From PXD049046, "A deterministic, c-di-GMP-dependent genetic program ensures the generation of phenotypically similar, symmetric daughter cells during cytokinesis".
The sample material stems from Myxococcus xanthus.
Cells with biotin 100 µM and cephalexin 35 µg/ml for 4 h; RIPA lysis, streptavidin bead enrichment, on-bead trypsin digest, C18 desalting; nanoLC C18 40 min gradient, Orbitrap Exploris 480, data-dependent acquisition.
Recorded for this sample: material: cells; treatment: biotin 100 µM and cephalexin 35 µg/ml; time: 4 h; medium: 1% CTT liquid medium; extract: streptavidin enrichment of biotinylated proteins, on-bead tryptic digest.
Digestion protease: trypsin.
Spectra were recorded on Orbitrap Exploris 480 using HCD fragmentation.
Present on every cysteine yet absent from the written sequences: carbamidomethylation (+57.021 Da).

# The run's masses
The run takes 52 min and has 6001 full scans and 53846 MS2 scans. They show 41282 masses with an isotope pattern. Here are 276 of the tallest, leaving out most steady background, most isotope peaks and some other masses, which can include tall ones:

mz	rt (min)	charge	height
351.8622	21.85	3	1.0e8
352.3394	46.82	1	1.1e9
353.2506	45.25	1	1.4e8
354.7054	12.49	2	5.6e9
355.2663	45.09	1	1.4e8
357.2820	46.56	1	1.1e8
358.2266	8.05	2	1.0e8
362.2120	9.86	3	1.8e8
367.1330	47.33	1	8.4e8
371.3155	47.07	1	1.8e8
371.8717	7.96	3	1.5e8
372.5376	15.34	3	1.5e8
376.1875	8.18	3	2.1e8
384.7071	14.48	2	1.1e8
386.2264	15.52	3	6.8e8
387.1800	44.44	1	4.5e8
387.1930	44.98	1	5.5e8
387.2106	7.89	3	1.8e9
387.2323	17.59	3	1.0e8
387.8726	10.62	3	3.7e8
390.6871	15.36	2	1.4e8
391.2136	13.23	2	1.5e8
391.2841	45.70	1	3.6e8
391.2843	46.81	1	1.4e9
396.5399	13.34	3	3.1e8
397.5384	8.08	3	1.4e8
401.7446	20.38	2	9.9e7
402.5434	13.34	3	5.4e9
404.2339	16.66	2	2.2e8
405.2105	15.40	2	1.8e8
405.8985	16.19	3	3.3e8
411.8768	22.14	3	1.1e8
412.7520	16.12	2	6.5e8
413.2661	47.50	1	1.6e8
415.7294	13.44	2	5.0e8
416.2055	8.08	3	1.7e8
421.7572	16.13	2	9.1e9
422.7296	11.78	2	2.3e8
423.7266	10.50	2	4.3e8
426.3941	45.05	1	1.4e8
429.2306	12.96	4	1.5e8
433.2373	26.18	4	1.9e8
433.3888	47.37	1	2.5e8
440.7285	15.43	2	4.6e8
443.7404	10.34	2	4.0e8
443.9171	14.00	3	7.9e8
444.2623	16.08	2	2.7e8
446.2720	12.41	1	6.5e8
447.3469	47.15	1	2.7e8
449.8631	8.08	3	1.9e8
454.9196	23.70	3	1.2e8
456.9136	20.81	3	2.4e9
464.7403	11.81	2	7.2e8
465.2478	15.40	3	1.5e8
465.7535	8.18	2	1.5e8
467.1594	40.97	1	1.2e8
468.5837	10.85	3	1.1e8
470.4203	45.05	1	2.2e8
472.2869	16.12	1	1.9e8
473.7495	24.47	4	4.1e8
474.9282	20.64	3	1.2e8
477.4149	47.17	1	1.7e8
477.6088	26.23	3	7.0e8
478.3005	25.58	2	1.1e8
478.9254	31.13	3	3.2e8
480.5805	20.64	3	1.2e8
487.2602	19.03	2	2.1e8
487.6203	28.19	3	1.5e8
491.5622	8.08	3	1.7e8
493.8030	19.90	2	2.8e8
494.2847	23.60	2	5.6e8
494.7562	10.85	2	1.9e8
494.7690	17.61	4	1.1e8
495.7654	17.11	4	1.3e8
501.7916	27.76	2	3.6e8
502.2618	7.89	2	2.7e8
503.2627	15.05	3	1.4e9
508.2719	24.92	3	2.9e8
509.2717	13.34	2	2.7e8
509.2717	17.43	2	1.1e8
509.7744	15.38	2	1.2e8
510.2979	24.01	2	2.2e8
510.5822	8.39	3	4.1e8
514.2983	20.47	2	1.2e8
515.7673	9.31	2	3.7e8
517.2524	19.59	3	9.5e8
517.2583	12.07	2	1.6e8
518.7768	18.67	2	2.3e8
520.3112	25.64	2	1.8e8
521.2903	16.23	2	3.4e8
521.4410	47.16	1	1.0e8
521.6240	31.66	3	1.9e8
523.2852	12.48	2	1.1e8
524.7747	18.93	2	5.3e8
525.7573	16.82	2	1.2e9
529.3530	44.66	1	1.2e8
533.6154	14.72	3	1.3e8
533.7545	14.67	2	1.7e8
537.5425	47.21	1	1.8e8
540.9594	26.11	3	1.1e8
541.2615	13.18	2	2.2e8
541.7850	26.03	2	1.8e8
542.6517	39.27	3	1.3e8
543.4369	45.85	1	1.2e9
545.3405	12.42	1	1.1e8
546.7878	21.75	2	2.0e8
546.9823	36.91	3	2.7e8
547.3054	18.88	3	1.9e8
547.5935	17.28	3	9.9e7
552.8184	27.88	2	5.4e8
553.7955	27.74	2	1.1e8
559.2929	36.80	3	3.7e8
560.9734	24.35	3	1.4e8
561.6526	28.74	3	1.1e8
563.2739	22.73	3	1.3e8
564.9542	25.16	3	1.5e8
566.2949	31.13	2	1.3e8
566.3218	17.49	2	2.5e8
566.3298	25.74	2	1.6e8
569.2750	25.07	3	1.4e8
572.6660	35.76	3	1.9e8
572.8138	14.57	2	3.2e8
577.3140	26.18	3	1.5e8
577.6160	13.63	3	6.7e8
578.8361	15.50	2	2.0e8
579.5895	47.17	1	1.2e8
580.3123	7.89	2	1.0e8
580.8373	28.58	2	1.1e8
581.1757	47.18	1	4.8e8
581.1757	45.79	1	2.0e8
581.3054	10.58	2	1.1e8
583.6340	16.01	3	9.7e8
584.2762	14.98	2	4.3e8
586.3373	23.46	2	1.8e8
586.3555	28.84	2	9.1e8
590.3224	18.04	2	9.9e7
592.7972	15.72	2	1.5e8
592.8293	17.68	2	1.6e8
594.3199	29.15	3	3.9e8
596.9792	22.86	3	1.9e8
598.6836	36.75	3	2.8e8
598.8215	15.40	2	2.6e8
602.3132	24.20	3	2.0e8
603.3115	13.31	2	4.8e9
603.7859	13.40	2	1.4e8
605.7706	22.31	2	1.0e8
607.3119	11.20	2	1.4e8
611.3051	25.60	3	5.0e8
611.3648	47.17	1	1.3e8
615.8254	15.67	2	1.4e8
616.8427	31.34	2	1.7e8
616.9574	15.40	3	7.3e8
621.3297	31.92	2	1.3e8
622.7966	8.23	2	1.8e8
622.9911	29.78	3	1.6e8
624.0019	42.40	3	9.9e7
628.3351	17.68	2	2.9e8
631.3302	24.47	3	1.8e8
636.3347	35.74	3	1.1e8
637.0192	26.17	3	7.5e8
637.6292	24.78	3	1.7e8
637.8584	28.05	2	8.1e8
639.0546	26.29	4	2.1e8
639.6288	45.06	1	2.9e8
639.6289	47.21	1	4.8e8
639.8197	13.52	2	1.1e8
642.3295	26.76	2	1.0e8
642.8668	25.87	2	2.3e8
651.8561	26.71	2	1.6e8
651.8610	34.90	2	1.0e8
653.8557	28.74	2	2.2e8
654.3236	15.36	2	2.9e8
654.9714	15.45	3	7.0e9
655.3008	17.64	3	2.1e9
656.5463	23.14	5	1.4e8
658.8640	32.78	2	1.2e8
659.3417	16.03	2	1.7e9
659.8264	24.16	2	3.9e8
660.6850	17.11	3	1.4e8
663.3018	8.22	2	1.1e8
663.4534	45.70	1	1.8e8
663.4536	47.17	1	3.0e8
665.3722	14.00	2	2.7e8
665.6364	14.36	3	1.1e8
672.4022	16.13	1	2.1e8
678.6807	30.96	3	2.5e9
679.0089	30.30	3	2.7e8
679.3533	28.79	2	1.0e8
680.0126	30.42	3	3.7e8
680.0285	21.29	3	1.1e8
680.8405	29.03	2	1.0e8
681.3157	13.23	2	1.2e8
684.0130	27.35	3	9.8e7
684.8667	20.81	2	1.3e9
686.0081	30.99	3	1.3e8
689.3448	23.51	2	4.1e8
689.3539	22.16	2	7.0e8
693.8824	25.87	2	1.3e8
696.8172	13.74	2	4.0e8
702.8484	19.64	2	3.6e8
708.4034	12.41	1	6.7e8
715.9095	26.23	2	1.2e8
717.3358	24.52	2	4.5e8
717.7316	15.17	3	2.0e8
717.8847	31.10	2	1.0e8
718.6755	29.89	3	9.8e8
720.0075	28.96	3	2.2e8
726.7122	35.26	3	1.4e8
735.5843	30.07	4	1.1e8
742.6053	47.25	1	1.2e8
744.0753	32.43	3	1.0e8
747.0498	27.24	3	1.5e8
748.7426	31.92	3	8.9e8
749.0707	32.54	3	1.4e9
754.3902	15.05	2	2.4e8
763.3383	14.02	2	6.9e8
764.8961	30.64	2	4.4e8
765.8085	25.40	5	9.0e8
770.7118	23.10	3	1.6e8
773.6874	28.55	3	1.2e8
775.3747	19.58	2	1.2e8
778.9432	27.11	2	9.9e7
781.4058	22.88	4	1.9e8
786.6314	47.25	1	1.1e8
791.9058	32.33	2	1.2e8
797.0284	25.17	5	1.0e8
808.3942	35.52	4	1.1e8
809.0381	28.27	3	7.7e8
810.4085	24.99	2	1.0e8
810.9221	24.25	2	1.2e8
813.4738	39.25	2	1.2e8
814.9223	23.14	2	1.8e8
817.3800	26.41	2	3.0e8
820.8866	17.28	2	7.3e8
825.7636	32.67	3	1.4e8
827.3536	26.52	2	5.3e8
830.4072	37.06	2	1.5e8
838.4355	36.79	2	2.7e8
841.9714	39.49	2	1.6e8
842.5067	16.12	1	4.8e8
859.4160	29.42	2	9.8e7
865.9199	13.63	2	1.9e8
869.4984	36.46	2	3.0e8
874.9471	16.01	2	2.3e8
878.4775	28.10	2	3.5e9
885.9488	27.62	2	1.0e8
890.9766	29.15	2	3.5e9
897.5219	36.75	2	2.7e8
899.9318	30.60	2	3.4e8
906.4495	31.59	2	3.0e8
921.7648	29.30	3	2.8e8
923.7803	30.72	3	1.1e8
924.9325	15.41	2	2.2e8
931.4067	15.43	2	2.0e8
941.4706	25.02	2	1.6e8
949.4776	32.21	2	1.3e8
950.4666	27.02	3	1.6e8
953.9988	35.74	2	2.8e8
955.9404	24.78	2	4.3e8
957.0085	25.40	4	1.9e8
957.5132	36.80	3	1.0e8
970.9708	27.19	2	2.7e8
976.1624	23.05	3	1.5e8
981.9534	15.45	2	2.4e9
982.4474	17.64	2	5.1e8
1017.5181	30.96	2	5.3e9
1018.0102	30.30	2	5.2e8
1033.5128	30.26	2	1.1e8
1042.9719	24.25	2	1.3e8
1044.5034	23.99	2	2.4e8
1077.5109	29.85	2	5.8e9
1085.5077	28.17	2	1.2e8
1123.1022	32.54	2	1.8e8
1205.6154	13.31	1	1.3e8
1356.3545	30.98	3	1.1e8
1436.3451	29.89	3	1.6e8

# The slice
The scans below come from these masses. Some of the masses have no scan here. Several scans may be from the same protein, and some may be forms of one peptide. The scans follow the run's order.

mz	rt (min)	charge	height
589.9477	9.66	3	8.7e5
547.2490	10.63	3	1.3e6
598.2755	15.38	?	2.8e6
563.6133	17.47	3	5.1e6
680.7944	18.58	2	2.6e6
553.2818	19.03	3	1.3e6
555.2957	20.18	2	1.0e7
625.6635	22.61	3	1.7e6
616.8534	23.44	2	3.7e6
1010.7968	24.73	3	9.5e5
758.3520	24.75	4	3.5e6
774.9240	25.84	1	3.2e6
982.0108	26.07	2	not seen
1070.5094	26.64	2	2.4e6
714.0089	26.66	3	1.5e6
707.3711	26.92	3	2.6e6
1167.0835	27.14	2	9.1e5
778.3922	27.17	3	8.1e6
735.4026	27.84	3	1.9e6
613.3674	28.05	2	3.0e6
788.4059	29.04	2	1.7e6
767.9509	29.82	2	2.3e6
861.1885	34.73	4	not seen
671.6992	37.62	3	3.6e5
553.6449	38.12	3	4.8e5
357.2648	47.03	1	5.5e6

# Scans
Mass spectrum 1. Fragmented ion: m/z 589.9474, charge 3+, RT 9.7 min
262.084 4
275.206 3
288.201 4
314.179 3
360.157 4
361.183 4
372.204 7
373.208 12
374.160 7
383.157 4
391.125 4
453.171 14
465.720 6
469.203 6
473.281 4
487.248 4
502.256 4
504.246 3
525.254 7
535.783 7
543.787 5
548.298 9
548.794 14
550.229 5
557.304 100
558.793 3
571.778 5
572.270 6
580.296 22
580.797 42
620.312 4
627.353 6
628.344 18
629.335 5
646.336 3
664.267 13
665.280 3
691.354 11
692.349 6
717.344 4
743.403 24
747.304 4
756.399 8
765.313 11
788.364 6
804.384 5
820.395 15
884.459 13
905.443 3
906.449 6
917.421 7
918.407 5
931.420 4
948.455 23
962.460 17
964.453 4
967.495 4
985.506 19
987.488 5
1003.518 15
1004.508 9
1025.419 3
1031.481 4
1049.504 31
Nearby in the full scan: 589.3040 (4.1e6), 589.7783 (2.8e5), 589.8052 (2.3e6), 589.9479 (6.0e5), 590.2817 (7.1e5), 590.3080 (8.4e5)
Fragment annotation:
275.21 → y2
372.20 → y7++
373.21 → y3-NH3
374.16 → b7-H2O++
383.16 → b7++
453.17 → b4
469.20 → PNAAD internal
502.26 → y9++
543.79 → y10-H2O++
550.23 → b5
628.34 → y6-H2O
629.34 → y6-NH3
664.27 → b6
743.40 → y7
747.30 → b14++
765.31 → b7
985.51 → y9-H2O
1003.52 → y9
1025.42 → b9
First choice: HAEDPNTPYPNAADKK
Confidence: probable, 90%
From: (Fe-S)-binding protein (BHS09_01395, A0AAE6KQ93)
Likely co-fragmented peptide: KTQEAM(+15.99)NAIR [z=2] - y2 288.20, y4 473.28, b4 487.25, y5 620.31, y6 691.35, y7 820.40, y8 948.46, y9 1049.50

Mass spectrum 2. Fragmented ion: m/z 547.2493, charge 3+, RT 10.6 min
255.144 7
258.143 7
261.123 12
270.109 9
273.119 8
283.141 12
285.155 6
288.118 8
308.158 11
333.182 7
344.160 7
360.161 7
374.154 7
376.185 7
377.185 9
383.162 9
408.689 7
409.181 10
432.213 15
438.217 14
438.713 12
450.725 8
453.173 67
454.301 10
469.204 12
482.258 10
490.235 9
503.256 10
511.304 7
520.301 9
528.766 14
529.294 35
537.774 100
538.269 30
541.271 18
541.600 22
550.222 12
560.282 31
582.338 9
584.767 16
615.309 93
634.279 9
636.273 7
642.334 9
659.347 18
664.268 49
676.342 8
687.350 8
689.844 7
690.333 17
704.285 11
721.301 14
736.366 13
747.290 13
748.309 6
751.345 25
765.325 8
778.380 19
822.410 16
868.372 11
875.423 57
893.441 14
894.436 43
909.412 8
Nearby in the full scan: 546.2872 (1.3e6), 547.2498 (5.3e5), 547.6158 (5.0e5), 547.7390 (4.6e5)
Compared with scan 1, the neutral mass is about 128.09 Da lighter. Shared peaks include that scan's b4, b5, b6, b7 and b7++. Moved by the same mass, divided by the ion's charge: that scan's y7 to 615.31 (y6 here), y7++ to 308.16 (y6++ here), y9 to 875.42 (y8 here), y9++ to 438.22 (y8++ here).
Fragment annotation:
283.14 → PNA internal
308.16 → y6++
333.18 → y3
374.15 → b7-H2O++
383.16 → b7++
438.22 → y8++
453.17 → b4
469.20 → PNAAD internal
550.22 → b5
615.31 → y6
636.27 → a6
664.27 → b6
765.33 → b7
778.38 → y7
875.42 → y8
First choice: HAEDPNTPYPNAADK
Confidence: secure, 99%
From: (Fe-S)-binding protein (BHS09_01395, A0AAE6KQ93)

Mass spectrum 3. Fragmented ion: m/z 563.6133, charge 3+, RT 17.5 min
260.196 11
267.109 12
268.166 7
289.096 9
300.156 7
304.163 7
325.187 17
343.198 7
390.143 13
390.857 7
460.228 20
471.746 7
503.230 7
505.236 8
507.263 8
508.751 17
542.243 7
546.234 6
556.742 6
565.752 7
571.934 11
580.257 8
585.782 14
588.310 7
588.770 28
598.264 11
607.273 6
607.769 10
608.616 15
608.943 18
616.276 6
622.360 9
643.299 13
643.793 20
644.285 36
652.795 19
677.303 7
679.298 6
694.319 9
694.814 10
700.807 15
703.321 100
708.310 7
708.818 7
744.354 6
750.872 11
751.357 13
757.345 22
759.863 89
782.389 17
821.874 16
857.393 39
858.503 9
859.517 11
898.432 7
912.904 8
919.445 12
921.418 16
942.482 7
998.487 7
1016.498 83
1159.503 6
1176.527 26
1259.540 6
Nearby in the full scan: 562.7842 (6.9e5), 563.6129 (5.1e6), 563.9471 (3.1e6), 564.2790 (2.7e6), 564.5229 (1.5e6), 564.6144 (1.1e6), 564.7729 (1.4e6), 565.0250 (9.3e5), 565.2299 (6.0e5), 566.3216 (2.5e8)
Fragment annotation:
260.20 → y2
289.10 → QC internal
325.19 → ITQ-H2O internal
343.20 → ITQ internal
390.14 → TQC internal
460.23 → y7++
503.23 → ITQC internal
508.75 → y8++
580.26 → y9-NH3++
588.77 → y9++
607.77 → b10++
622.36 → y5
643.79 → y10-H2O++
644.29 → y10-NH3++
652.80 → y10++
694.32 → y11-H2O++
694.81 → y11-NH3++
703.32 → y11++
751.36 → y12-NH3++
759.86 → y12++
782.39 → y6
919.45 → y7
998.49 → y8-H2O
1016.50 → y8
1159.50 → y9-NH3
1176.53 → y9
First choice: AVITQCPHCFNTIK
Confidence: secure, 99%
From: (Fe-S)-binding protein (BHS09_01395, A0AAE6KQ93)

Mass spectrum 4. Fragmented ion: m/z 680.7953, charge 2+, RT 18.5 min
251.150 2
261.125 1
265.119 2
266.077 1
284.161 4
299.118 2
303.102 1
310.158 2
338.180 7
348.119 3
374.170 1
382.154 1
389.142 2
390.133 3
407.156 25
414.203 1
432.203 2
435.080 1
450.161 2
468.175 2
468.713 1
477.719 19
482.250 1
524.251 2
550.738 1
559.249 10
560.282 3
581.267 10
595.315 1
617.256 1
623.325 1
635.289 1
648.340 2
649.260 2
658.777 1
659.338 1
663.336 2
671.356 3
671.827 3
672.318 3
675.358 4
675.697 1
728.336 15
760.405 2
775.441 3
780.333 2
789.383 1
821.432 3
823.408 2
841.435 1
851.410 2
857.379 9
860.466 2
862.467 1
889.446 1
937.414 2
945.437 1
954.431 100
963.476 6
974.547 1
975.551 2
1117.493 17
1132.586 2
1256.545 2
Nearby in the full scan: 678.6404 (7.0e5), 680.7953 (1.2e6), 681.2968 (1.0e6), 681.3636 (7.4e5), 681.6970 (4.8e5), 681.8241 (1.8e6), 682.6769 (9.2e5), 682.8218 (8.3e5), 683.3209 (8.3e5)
Fragment annotation:
261.13 → YP internal
338.18 → y2
374.17 → PEF internal
389.14 → b3-H2O
390.13 → b3-NH3
407.16 → b3
468.71 → y8-H2O++
477.72 → y8++
524.25 → y4
550.74 → y9-NH3++
559.25 → y9++
581.27 → y5
617.26 → PEFGGE internal
728.34 → y6
857.38 → y7
954.43 → y8
1117.49 → y9
First choice: NEYPEFGGEYR
Confidence: secure, 99%
From: (Fe-S)-binding protein (BHS09_01395, A0AAE6KQ93)

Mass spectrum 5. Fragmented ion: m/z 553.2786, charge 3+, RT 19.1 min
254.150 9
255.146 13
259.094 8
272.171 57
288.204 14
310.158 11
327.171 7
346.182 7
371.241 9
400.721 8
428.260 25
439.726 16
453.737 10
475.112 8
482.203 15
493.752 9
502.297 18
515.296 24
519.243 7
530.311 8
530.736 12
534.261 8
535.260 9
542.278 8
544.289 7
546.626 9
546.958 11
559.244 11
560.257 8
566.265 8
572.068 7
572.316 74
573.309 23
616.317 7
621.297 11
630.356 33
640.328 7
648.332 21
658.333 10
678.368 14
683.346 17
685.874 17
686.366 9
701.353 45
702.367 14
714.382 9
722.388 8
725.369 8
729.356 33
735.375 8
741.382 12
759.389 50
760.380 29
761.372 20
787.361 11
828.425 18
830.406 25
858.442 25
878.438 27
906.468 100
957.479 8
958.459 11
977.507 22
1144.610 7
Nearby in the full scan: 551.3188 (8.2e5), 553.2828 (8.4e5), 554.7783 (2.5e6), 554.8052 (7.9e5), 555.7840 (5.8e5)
Fragment annotation:
254.15 → GVP internal
255.15 → y2-NH3
272.17 → y2
371.24 → y3
428.26 → y4
515.30 → y5
572.32 → y6
683.35 → y7-H2O
701.35 → y7
729.36 → b6
828.43 → b7
830.41 → y8
957.48 → b8
First choice: AVKWEDVEEGSGVPR
Confidence: secure, 99%
From: Oxidoreductase alpha (Molybdopterin) subunit (MXAN_4341, Q1D4A9)

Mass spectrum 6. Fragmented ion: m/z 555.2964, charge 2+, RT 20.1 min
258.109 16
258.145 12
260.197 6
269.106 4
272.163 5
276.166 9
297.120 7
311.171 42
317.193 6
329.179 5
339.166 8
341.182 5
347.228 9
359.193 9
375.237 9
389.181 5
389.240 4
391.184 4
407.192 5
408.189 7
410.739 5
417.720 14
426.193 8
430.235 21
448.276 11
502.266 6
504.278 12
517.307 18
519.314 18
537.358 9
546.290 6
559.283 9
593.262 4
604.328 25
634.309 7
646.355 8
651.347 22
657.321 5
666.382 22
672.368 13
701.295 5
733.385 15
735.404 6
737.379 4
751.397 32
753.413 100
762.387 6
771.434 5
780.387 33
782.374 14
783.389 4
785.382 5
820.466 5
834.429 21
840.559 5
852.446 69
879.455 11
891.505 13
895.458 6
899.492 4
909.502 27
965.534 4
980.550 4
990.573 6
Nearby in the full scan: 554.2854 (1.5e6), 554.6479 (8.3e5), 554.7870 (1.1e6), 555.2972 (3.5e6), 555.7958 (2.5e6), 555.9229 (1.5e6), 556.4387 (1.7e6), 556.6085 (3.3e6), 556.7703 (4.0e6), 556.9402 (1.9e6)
Fragment annotation:
258.11 → b3
339.17 → b4-H2O
347.23 → y3
407.19 → SFAT internal
426.19 → b5-H2O
448.28 → y4
519.31 → y5
546.29 → prec-H2O++
666.38 → y6
735.40 → y7-H2O
753.41 → y7
909.50 → y9
980.55 → y10
First choice: EAGVSFATLSK
Confidence: secure, 99%
From: (Fe-S)-binding protein (BHS09_01395, A0AAE6KQ93)

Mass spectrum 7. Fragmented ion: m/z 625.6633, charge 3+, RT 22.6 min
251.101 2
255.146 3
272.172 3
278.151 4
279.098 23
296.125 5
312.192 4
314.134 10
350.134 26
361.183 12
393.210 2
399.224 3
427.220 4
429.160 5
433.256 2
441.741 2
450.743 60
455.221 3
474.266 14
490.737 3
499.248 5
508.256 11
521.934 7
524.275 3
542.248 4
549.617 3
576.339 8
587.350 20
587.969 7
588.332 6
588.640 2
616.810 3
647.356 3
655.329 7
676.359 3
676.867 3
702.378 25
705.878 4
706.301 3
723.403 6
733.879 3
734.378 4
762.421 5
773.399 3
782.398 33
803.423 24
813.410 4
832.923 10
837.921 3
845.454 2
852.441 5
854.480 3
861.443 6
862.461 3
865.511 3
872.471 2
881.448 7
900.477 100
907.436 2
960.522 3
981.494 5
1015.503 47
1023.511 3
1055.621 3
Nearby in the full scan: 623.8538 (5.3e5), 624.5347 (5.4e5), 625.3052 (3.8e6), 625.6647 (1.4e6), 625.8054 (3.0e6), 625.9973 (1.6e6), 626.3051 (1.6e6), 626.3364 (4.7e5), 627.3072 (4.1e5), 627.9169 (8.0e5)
Fragment annotation:
312.19 → b3
521.93 → y14+++
524.28 → b5
576.34 → y6
587.97 → y16+++
676.36 → y12++
676.87 → y12++ 13C
723.40 → y7
733.88 → y13++
734.38 → y13++ 13C
773.40 → y14-H2O++
782.40 → y14++
832.92 → y15++
852.44 → y8
881.45 → y16++
981.49 → y9
First choice: LPTPDLEKEEFGTATVK
Confidence: probable, 90%
From: (Fe-S)-binding protein (BHS09_01395, A0AAE6KQ93)
Likely co-fragmented peptide: AYDPTDLIDAR [z=2] - b3 350.13, y3 361.18, y4 474.27, y5 587.35, y6 702.38, y7 803.42, y8 900.48, y9 1015.50

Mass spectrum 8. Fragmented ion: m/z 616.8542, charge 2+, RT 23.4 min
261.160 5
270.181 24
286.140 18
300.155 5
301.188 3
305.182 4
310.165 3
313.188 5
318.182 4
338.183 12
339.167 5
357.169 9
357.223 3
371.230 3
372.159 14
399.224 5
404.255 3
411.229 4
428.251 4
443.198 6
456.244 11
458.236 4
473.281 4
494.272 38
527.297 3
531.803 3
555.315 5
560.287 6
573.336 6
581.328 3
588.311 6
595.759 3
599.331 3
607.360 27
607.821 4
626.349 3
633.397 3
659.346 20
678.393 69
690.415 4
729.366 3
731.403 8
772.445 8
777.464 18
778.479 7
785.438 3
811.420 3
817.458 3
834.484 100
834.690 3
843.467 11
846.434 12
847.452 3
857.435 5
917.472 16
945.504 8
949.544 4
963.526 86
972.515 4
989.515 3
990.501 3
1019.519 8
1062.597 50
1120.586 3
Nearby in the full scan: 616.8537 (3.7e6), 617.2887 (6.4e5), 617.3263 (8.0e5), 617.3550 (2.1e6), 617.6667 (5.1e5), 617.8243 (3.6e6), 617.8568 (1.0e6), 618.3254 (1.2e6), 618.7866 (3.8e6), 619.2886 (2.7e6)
Fragment annotation:
270.18 → b3
286.14 → VEG internal
338.18 → y2
371.23 → a4
399.22 → b4
428.25 → a5
456.24 → b5
494.27 → y4
531.80 → y10++
555.32 → b6
607.36 → y5
626.35 → b7
678.39 → y6
777.46 → y7
817.46 → y8-NH3
834.48 → y8
963.53 → y9
1062.60 → y10
First choice: AVVEGVALGVYR
Confidence: secure, 99%
From: Probable cytosol aminopeptidase (pepA, Q1D2K4)

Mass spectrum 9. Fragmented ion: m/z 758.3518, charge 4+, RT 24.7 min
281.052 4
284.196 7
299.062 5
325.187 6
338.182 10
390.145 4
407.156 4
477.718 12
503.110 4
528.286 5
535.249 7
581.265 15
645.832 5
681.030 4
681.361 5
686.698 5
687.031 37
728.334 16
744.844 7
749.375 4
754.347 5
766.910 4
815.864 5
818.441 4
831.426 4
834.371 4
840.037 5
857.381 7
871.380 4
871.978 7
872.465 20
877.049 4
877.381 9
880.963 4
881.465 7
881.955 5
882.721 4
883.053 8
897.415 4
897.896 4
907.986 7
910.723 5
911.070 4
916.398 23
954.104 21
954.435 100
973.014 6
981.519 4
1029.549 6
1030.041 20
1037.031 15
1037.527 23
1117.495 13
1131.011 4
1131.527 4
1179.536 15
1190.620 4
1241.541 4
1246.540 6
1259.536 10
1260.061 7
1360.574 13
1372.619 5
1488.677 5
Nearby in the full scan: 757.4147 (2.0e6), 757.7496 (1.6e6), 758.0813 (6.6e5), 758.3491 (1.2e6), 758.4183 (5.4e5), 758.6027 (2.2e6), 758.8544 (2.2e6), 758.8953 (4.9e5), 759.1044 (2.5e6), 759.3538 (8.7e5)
Against scan 3, this peptide measures about 1341.56 Da heavier. Moved by the same mass, divided by the ion's charge: that scan's y7++ to 1131.01 (y18++ here), y8++ to 1179.54 (y19++ here), y9++ to 1259.54 (y20++ here).
Fragment annotation:
284.20 → b3
338.18 → y2
390.15 → TQC internal
407.16 → NEY internal
477.72 → y8++
535.25 → KNEY internal
581.27 → y5
728.33 → y6
744.84 → y12++
754.35 → y18+++
840.04 → y20+++
857.38 → y7
882.72 → y21+++
883.05 → y21+++ 13C
916.40 → y22+++
954.10 → y23+++
954.44 → y8
1117.50 → y9
1131.01 → y18++
1179.54 → y19++
1246.54 → y10
1259.54 → y20++
1360.57 → y11
1488.68 → y12
First choice: AVITQCPHCFNTIKNEYPEFGGEYR
Confidence: secure, 99%
From: (Fe-S)-binding protein (BHS09_01395, A0AAE6KQ93)

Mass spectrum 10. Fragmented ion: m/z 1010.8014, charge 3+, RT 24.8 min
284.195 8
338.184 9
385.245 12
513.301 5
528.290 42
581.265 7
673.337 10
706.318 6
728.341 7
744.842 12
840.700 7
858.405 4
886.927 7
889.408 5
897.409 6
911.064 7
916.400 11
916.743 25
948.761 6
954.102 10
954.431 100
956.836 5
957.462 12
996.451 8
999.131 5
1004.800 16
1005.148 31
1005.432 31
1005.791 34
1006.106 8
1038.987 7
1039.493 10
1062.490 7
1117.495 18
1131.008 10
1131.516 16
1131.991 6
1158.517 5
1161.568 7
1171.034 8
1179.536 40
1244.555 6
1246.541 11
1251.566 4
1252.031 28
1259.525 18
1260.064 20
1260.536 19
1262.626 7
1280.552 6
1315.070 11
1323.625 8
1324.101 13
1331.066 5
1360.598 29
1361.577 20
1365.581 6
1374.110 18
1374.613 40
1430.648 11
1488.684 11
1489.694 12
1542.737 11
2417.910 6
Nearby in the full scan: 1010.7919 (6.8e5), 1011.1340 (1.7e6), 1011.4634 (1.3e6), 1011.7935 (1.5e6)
The same neutral mass as scan 9, in a different charge state and at about the same time. Recurring here: that scan's y10, y11, y12, y12++, y18++, y19++, y22+++ and y23+++.
Fragment annotation:
284.20 → b3
338.18 → y2
385.25 → b4
513.30 → b5
581.27 → y5
673.34 → b6
706.32 → b12-H2O++
728.34 → y6
744.84 → y12++
916.40 → y22+++
954.10 → y23+++
954.43 → y8
957.46 → b16++
1004.80 → prec-H2O+++
1038.99 → b17++
1039.49 → b17++ 13C
1062.49 → y17++
1117.50 → y9
1131.01 → y18++
1131.52 → y18++ 13C
1171.03 → y19-NH3++
1179.54 → y19++
1246.54 → y10
1315.07 → y21-NH3++
1360.60 → y11
1365.58 → y22-NH3++
1374.11 → y22++
1374.61 → y22++ 13C
1430.65 → y23++
1488.68 → y12
1489.69 → y12 13C
1542.74 → b13
First choice: AVITQCPHCFNTIKNEYPEFGGEYR
Confidence: secure, 99%
From: (Fe-S)-binding protein (BHS09_01395, A0AAE6KQ93)

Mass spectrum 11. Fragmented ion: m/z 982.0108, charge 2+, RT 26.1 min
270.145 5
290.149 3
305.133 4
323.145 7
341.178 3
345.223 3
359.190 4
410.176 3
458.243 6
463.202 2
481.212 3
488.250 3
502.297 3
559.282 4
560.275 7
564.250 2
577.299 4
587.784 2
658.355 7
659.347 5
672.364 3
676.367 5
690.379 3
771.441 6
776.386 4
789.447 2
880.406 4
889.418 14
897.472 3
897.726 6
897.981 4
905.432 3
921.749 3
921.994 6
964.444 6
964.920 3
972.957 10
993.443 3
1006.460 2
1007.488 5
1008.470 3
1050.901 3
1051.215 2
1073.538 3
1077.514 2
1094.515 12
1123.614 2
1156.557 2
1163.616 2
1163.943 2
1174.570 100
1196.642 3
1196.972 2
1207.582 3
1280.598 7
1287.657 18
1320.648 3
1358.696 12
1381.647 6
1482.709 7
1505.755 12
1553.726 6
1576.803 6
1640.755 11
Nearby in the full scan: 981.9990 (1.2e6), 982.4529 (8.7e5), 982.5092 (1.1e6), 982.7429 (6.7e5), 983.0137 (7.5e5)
Fragment annotation:
270.15 → b3-H2O
290.15 → AFA internal
345.22 → y3
359.19 → TSVA internal
587.78 → y11++
658.36 → b7-H2O
676.37 → b7
771.44 → b8-H2O
776.39 → y7
789.45 → b8
905.43 → y8
1077.51 → y10
1156.56 → y11-H2O
1174.57 → y11
1287.66 → y12
1358.70 → y13
1505.76 → y14
1576.80 → y15
First choice: VTSVAFALPATESTQDAVR
Confidence: secure, 99%
From: Probable cytosol aminopeptidase (pepA, Q1D2K4)

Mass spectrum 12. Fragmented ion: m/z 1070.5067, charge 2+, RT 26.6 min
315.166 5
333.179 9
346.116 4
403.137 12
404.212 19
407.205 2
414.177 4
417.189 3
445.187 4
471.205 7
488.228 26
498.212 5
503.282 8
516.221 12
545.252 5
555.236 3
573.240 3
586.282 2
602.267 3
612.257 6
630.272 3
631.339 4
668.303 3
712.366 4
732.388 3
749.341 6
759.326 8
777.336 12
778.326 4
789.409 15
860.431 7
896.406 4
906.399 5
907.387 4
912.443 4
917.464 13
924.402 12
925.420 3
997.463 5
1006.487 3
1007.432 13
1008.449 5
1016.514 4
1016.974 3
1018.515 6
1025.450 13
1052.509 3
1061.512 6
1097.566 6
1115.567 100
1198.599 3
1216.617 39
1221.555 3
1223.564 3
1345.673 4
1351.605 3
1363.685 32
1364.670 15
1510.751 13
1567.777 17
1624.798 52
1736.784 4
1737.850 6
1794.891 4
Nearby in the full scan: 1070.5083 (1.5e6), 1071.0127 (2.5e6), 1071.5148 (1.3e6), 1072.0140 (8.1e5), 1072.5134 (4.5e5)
Fragment annotation:
315.17 → y3-H2O
333.18 → y3
346.12 → b4
403.14 → b5
404.21 → y4
488.23 → a6
498.21 → b6-H2O
503.28 → y5
516.22 → b6
545.25 → a7
555.24 → b7-H2O
573.24 → b7
602.27 → a8
612.26 → b8-H2O
630.27 → b8
631.34 → y6
732.39 → y7
749.34 → a9
759.33 → b9-H2O
777.34 → b9
789.41 → y8
860.43 → y9
896.41 → a10
906.40 → b10-H2O
917.46 → y10
924.40 → b10
997.46 → y21-H2O++
1006.49 → y21++
1007.43 → b11-H2O
1018.52 → y11
1025.45 → b11
1061.51 → prec-H2O++
1097.57 → y12-H2O
1115.57 → y12
1198.60 → y13-H2O
1216.62 → y13
1223.56 → b13
1345.67 → y14-H2O
1351.61 → b15
1363.69 → y14
1510.75 → y15
1567.78 → y16
1624.80 → y17
1736.78 → b19
1737.85 → y18
1794.89 → y19
First choice: AGGCGIGGFFTPTGAGTQVAEGK
Confidence: secure, 99%
From: Succinyl-CoA--3-ketoacid-CoA transferase (BHS09_18695, A0A4Y6AIB6)

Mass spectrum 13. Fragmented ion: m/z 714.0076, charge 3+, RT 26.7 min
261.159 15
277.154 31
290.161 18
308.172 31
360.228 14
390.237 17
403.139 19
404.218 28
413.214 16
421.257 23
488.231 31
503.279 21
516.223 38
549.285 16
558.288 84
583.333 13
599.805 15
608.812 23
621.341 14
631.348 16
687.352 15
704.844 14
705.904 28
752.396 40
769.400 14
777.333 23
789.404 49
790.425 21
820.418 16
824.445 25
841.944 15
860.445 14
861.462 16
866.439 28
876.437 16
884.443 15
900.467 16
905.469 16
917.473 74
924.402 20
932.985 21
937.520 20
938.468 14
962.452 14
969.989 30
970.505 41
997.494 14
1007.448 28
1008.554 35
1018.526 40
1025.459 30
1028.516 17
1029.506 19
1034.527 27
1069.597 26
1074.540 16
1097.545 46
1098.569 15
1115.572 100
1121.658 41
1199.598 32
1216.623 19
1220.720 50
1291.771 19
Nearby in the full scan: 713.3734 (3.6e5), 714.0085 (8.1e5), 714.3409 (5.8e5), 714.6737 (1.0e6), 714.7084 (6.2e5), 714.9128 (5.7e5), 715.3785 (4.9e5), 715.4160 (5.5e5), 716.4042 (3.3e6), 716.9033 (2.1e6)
The same neutral mass as scan 12, at another charge and at about the same time. Recurring here: that scan's y5, y6, y8, y9, y10, y11, y12 and y13.
Fragment annotation:
403.14 → b5
404.22 → y4
488.23 → a6
503.28 → y5
516.22 → b6
549.29 → y12-H2O++
558.29 → y12++
599.81 → y13-H2O++
608.81 → y13++
631.35 → y6
777.33 → b9
789.40 → y8
860.45 → y9
917.47 → y10
924.40 → b10
997.49 → y21-H2O++
1007.45 → b11-H2O
1018.53 → y11
1025.46 → b11
1097.55 → y12-H2O
1115.57 → y12
1199.60 → y13-NH3
1216.62 → y13
First choice: AGGCGIGGFFTPTGAGTQVAEGK
Confidence: secure, 99%
From: Succinyl-CoA--3-ketoacid-CoA transferase (BHS09_18695, A0A4Y6AIB6)

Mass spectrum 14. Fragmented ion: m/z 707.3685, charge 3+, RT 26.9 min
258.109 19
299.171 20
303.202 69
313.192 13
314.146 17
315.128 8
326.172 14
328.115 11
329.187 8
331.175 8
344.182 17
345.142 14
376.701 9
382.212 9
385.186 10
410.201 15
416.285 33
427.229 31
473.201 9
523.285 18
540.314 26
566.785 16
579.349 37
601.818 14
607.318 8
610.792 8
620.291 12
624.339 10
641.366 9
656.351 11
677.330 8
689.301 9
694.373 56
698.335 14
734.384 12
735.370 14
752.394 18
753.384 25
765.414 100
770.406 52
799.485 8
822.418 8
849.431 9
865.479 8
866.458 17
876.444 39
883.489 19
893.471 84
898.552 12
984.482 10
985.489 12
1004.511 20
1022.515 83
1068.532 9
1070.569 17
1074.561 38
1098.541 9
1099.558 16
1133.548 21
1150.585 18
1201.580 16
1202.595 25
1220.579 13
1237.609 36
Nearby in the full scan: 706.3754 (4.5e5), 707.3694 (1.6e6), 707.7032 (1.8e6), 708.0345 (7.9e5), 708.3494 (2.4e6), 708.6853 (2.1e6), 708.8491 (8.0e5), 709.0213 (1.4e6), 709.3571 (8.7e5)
Fragment annotation:
258.11 → QE internal
299.17 → b3
303.20 → y3
314.15 → NAQ internal
315.13 → QAD internal
326.17 → LTE-H2O internal
344.18 → LTE internal
345.14 → SQE internal
410.20 → b4-NH3
416.29 → y4
427.23 → b4
473.20 → SQEQ internal
523.29 → b5-NH3
540.31 → b5
566.79 → y10-H2O++
579.35 → y5
610.79 → y11-NH3++
624.34 → b6-NH3
641.37 → b6
694.37 → y6
752.39 → b7-H2O
753.38 → b7-NH3
765.41 → y7
770.41 → b7
865.48 → b8-H2O
866.46 → b8-NH3
876.44 → y8-NH3
883.49 → b8
893.47 → y8
1004.51 → y9-H2O
1022.52 → y9
1133.55 → y10-NH3
1150.59 → y10
1220.58 → y11-NH3
1237.61 → y11
First choice: LNAQLTELSQEQADYIGVK
Confidence: secure, 99%
From: Adenosylhomocysteinase (ahcY, Q1CY84)

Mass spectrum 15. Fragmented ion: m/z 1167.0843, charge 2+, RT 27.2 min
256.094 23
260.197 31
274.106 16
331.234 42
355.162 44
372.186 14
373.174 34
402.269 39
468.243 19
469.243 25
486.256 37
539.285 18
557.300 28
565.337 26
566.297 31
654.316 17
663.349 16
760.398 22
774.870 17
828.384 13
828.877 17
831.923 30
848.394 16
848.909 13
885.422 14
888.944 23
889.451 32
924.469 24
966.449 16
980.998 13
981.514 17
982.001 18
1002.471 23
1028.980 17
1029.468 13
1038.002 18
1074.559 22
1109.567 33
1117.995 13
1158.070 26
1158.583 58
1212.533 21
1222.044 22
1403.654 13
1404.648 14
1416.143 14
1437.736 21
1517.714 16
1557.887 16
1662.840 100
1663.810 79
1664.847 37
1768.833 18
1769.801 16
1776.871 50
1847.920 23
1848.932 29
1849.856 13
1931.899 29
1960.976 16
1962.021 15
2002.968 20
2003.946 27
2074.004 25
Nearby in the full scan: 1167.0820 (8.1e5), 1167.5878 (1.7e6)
Fragment annotation:
256.09 → b3-H2O
260.20 → y2
274.11 → b3
331.23 → y3
355.16 → b4-H2O
373.17 → b4
402.27 → y4
468.24 → b5-H2O
486.26 → b5
539.29 → b6-H2O
557.30 → b6
565.34 → y5
654.32 → b7-NH3
774.87 → y13-NH3++
828.38 → b15++
831.92 → y14++
888.94 → y15++
889.45 → y15++ 13C
924.47 → y16++
966.45 → b17++
981.00 → y17++
1028.98 → b19-NH3++
1109.57 → y20++
1158.07 → prec-H2O++
1158.58 → prec-NH3++
1437.74 → y12
1662.84 → y14
1768.83 → b16
1776.87 → y15
1847.92 → y16
1848.93 → y16 13C
1931.90 → b17
1960.98 → y17
2002.97 → b18
2074.00 → b19
First choice: DASVLANPQSEEERELYAAIK
Confidence: secure, 99%
From: Adenosylhomocysteinase (ahcY, Q1CY84)

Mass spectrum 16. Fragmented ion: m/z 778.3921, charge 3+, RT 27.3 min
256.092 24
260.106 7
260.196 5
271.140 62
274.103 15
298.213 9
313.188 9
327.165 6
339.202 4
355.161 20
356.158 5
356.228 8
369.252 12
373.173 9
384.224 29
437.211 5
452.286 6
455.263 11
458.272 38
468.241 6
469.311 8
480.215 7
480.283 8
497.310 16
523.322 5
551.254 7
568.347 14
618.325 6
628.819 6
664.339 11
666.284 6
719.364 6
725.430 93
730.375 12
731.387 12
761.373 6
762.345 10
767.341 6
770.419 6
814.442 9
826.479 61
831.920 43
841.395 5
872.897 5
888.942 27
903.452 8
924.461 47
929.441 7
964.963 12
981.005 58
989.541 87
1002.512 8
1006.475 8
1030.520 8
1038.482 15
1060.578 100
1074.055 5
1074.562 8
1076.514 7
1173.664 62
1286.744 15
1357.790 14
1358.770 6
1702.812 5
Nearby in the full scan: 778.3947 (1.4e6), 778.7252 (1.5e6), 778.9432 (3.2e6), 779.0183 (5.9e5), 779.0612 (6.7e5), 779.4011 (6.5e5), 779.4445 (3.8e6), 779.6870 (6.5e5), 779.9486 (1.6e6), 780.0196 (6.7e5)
The same neutral mass as scan 15, at another charge and at about the same time. Shared peaks include that scan's b3, b4, y2, y14++, y15++, y16++ and y17++.
Fragment annotation:
256.09 → b3-H2O
260.20 → y2
274.10 → b3
355.16 → b4-H2O
373.17 → b4
468.24 → b5-H2O
719.36 → y12++
831.92 → y14++
888.94 → y15++
924.46 → y16++
981.01 → y17++
1074.06 → y19++
1074.56 → y19++ 13C
First choice: DASVLANPQSEEERELYAAIK
Confidence: probable, 90%
From: Adenosylhomocysteinase (ahcY, Q1CY84)
Likely co-fragmented peptide: AQALLAYTPGIPVSR [z=2] - b3 271.14, b4 384.22, y4 458.27, b5 497.31, b6 568.35, y7 725.43, y8 826.48, y9 989.54, y10 1060.58, y11 1173.66, y12 1286.74, y13 1357.79

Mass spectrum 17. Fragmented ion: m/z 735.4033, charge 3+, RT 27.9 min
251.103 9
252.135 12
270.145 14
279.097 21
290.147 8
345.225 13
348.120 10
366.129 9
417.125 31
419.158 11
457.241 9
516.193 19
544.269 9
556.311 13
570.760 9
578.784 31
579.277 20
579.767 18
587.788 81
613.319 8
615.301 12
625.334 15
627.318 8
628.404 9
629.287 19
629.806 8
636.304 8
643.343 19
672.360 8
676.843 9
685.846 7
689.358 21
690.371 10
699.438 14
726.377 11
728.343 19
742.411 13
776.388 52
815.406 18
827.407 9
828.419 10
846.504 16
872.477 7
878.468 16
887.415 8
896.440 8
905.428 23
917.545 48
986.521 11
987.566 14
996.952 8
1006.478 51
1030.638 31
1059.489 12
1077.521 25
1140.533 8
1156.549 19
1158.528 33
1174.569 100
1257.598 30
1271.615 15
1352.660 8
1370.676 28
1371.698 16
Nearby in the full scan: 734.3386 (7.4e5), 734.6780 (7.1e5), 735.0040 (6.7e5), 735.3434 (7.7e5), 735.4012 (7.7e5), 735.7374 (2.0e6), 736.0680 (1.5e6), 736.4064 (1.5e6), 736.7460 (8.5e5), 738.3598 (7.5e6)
Compared with scan 11, the neutral mass is about 241.18 Da heavier. Shared peaks include that scan's y3, y7, y8, y10, y11 and y11++. Moved by the same mass: scan 11's b7 to 917.55 (b9 here), b8 to 1030.64 (b10 here).
Fragment annotation:
252.14 → PAT-H2O internal
270.15 → PAT internal
290.15 → AFA internal
345.23 → y3
578.78 → y11-H2O++
579.28 → y11-NH3++
587.79 → y11++
628.40 → b6
689.36 → y6
699.44 → b7
776.39 → y7
846.50 → b8
887.42 → y8-H2O
905.43 → y8
917.55 → b9
1006.48 → y9
1030.64 → b10
1077.52 → y10
1156.55 → y11-H2O
1174.57 → y11
First choice: LKVTSVAFALPATESTQDAVR
Confidence: secure, 99%
From: Probable cytosol aminopeptidase (pepA, Q1D2K4)

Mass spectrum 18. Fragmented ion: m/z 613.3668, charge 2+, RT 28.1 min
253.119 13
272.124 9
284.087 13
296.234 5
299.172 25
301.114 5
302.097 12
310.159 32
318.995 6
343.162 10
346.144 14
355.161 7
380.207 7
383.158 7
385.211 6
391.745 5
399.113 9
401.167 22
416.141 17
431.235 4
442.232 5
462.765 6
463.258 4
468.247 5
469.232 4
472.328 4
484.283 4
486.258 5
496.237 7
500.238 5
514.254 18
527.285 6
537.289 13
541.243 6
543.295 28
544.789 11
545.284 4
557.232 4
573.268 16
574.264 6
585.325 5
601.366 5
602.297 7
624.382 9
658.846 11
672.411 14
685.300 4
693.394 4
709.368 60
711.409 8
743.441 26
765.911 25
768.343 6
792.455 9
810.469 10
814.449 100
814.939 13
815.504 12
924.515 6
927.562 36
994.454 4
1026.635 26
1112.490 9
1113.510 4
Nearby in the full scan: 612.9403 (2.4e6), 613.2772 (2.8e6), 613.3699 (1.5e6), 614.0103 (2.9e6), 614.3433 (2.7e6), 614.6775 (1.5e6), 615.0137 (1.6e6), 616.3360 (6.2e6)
Fragment annotation:
299.17 → b3
472.33 → y4
601.37 → y5
672.41 → y6
743.44 → y7
927.56 → y9
1026.64 → y10
First choice: AQVLAAAEILAR
Confidence: secure, 99%
From: Oxidoreductase alpha (Molybdopterin) subunit (MXAN_4341, Q1D4A9)

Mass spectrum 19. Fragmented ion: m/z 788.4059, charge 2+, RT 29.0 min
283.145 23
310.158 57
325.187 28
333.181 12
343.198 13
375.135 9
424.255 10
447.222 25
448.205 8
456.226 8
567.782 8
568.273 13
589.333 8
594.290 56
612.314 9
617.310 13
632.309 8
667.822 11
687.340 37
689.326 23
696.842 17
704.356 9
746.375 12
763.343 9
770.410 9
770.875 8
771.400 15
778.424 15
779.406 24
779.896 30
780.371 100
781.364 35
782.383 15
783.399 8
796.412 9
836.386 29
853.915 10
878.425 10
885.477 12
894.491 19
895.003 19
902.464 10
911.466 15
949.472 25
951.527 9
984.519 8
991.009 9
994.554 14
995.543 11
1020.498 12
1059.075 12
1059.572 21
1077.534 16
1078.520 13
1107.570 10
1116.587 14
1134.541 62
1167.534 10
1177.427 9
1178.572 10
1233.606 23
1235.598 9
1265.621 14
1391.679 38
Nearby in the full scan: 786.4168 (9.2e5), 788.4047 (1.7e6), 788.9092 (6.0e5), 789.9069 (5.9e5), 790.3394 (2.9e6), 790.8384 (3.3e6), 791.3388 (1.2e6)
Fragment annotation:
325.19 → b4-H2O
333.18 → y3
343.20 → b4
424.26 → b5-H2O
447.22 → y4
567.78 → y7++
594.29 → y5
617.31 → y8++
687.34 → y10-H2O++
763.34 → y6-NH3
778.42 → b6-H2O
779.41 → prec-H2O++
779.90 → prec-NH3++
780.37 → y6
1134.54 → y7
1233.61 → y8
1391.68 → y10
First choice: AIGTVK(+226.08)WFNDAK
Confidence: probable, 90%
From: Cold-shock protein (cspB, Q9ZFK8)

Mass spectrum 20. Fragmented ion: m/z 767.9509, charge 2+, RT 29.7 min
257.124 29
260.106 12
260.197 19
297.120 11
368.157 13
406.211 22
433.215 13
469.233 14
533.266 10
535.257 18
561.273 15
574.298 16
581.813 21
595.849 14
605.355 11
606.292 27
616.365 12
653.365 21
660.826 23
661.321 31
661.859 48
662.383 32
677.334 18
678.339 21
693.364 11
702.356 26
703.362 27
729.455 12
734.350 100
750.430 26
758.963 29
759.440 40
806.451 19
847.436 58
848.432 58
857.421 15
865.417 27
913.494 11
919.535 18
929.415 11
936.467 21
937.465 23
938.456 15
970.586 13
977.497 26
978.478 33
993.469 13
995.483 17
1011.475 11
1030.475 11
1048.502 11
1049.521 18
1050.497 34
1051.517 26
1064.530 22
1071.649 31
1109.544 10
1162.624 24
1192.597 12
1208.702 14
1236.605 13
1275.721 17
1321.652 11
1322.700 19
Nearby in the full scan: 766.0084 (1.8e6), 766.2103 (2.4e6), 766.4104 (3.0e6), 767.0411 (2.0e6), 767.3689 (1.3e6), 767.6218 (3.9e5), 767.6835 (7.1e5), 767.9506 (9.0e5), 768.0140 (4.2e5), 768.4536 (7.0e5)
Fragment annotation:
260.20 → y2
581.81 → b10++
595.85 → y10-H2O++
616.37 → y5
653.37 → y11-NH3++
693.36 → b6
729.46 → y6
759.44 → prec-NH3++
806.45 → b7
919.54 → b8
970.59 → y8
1071.65 → y9
1162.62 → b10
1208.70 → y10
1275.72 → b11
First choice: VINHTQLINELLK
Confidence: secure, 99%
From: (Fe-S)-binding protein (BHS09_01395, A0AAE6KQ93)
Likely co-fragmented peptide: LAGGFQQYAQGQAMLGAAEGMAK [z=3] - y4 406.21, y5 535.26, b6 574.30, y6 606.29, b7 702.36, y8 734.35, y9 847.44, b8 865.42, y10 978.48

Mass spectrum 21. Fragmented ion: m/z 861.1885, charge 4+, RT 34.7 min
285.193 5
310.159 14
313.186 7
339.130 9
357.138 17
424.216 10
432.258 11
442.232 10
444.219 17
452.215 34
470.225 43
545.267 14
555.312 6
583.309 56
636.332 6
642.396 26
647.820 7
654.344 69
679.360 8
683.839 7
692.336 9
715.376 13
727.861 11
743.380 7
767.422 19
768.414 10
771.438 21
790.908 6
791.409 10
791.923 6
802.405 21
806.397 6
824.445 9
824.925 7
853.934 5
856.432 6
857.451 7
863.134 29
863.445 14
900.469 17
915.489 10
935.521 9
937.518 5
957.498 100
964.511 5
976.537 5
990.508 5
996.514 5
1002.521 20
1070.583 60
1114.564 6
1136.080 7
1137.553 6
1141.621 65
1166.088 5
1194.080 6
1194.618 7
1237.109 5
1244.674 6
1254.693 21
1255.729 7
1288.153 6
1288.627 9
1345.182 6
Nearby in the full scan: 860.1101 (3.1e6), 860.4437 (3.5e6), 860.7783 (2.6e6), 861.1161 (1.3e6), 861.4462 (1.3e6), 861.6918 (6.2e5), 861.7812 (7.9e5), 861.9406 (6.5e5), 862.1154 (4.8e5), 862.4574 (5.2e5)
Fragment annotation: -
First choice: unknown

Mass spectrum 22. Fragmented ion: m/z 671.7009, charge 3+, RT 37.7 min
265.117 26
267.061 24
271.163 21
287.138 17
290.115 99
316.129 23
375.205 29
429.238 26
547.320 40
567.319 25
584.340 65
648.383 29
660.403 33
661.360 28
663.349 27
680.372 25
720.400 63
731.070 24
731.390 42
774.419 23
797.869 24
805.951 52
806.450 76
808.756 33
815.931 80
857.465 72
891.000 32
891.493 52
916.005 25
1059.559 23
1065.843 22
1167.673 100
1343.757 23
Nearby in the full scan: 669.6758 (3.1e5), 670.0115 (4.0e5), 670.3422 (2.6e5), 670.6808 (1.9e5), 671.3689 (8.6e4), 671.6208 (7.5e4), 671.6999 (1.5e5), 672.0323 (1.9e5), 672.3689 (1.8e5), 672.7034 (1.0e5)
Fragment annotation:
290.12 → b3
547.32 → y5
584.34 → y11++
648.38 → y12++
660.40 → y6
805.95 → y14++
806.45 → y14++ 13C
891.00 → y16++
1167.67 → y11
First choice: TMGIWEKPPEALLTALSR
Confidence: probable, 90%
From: Oxidoreductase alpha (Molybdopterin) subunit (MXAN_4341, Q1D4A9)

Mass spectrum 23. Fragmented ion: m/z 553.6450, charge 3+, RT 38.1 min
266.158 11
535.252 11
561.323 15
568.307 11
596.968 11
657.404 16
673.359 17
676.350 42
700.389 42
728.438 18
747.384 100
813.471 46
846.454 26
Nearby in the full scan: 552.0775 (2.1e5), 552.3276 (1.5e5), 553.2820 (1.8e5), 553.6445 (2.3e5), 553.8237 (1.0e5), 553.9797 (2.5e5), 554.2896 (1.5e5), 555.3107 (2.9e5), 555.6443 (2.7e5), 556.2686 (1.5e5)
Fragment annotation:
561.32 → y5
676.35 → y6
700.39 → b6
747.38 → y7
813.47 → b7
846.45 → y8
First choice: IKDITELVADALETK
Confidence: probable, 90%
From: (Fe-S)-binding protein (BHS09_01395, A0AAE6KQ93)

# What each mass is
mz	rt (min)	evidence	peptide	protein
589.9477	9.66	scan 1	HAEDPNTPYPNAADKK	(Fe-S)-binding protein (A0AAE6KQ93)
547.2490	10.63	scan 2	HAEDPNTPYPNAADK	(Fe-S)-binding protein (A0AAE6KQ93)
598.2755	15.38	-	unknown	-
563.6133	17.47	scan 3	AVITQCPHCFNTIK	(Fe-S)-binding protein (A0AAE6KQ93)
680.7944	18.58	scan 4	NEYPEFGGEYR	(Fe-S)-binding protein (A0AAE6KQ93)
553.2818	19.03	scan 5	AVKWEDVEEGSGVPR	Oxidoreductase alpha (Molybdopterin) subunit (Q1D4A9)
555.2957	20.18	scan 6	EAGVSFATLSK	(Fe-S)-binding protein (A0AAE6KQ93)
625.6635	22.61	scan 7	LPTPDLEKEEFGTATVK	(Fe-S)-binding protein (A0AAE6KQ93)
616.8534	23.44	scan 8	AVVEGVALGVYR	pepA
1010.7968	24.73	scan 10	AVITQCPHCFNTIKNEYPEFGGEYR	(Fe-S)-binding protein (A0AAE6KQ93)
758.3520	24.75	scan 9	AVITQCPHCFNTIKNEYPEFGGEYR	(Fe-S)-binding protein (A0AAE6KQ93)
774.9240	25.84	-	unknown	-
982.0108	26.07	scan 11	VTSVAFALPATESTQDAVR	pepA
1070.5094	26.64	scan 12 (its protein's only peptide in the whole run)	AGGCGIGGFFTPTGAGTQVAEGK	Succinyl-CoA--3-ketoacid-CoA transferase (A0A4Y6AIB6) (rests on one peptide)
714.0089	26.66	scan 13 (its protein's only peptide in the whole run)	AGGCGIGGFFTPTGAGTQVAEGK	Succinyl-CoA--3-ketoacid-CoA transferase (A0A4Y6AIB6) (rests on one peptide)
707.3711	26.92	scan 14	LNAQLTELSQEQADYIGVK	ahcY
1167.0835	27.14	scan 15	DASVLANPQSEEERELYAAIK	ahcY
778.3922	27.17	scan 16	DASVLANPQSEEERELYAAIK	ahcY
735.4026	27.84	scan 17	LKVTSVAFALPATESTQDAVR	pepA
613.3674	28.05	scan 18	AQVLAAAEILAR	Oxidoreductase alpha (Molybdopterin) subunit (Q1D4A9)
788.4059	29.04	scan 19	AIGTVK(+226.08)WFNDAK	cspB
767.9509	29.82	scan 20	VINHTQLINELLK	(Fe-S)-binding protein (A0AAE6KQ93)
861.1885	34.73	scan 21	unknown	-
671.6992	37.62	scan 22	TMGIWEKPPEALLTALSR	Oxidoreductase alpha (Molybdopterin) subunit (Q1D4A9)
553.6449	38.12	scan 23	IKDITELVADALETK	(Fe-S)-binding protein (A0AAE6KQ93)
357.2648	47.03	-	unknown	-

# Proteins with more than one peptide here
- Scans 1, 2, 3, 4, 6, 7, 9, 10, 20 and 23: 9 peptides of (Fe-S)-binding protein (BHS09_01395, A0AAE6KQ93). These scans cover residues 270-286, 474-484, 520-557, 645-660 and 703-717 of its 735 residues.
- Scans 5, 18 and 22: 3 peptides of Oxidoreductase alpha (Molybdopterin) subunit (MXAN_4341, Q1D4A9). These scans cover residues 358-384 and 440-457 of its 792 residues.
- Scans 8, 11 and 17: 3 peptides of Probable cytosol aminopeptidase (pepA, Q1D2K4). These scans cover residues 106-138 of its 531 residues.
- Scans 14, 15 and 16: 2 peptides of Adenosylhomocysteinase (ahcY, Q1CY84). These scans cover residues 158-178 and 446-464 of its 476 residues.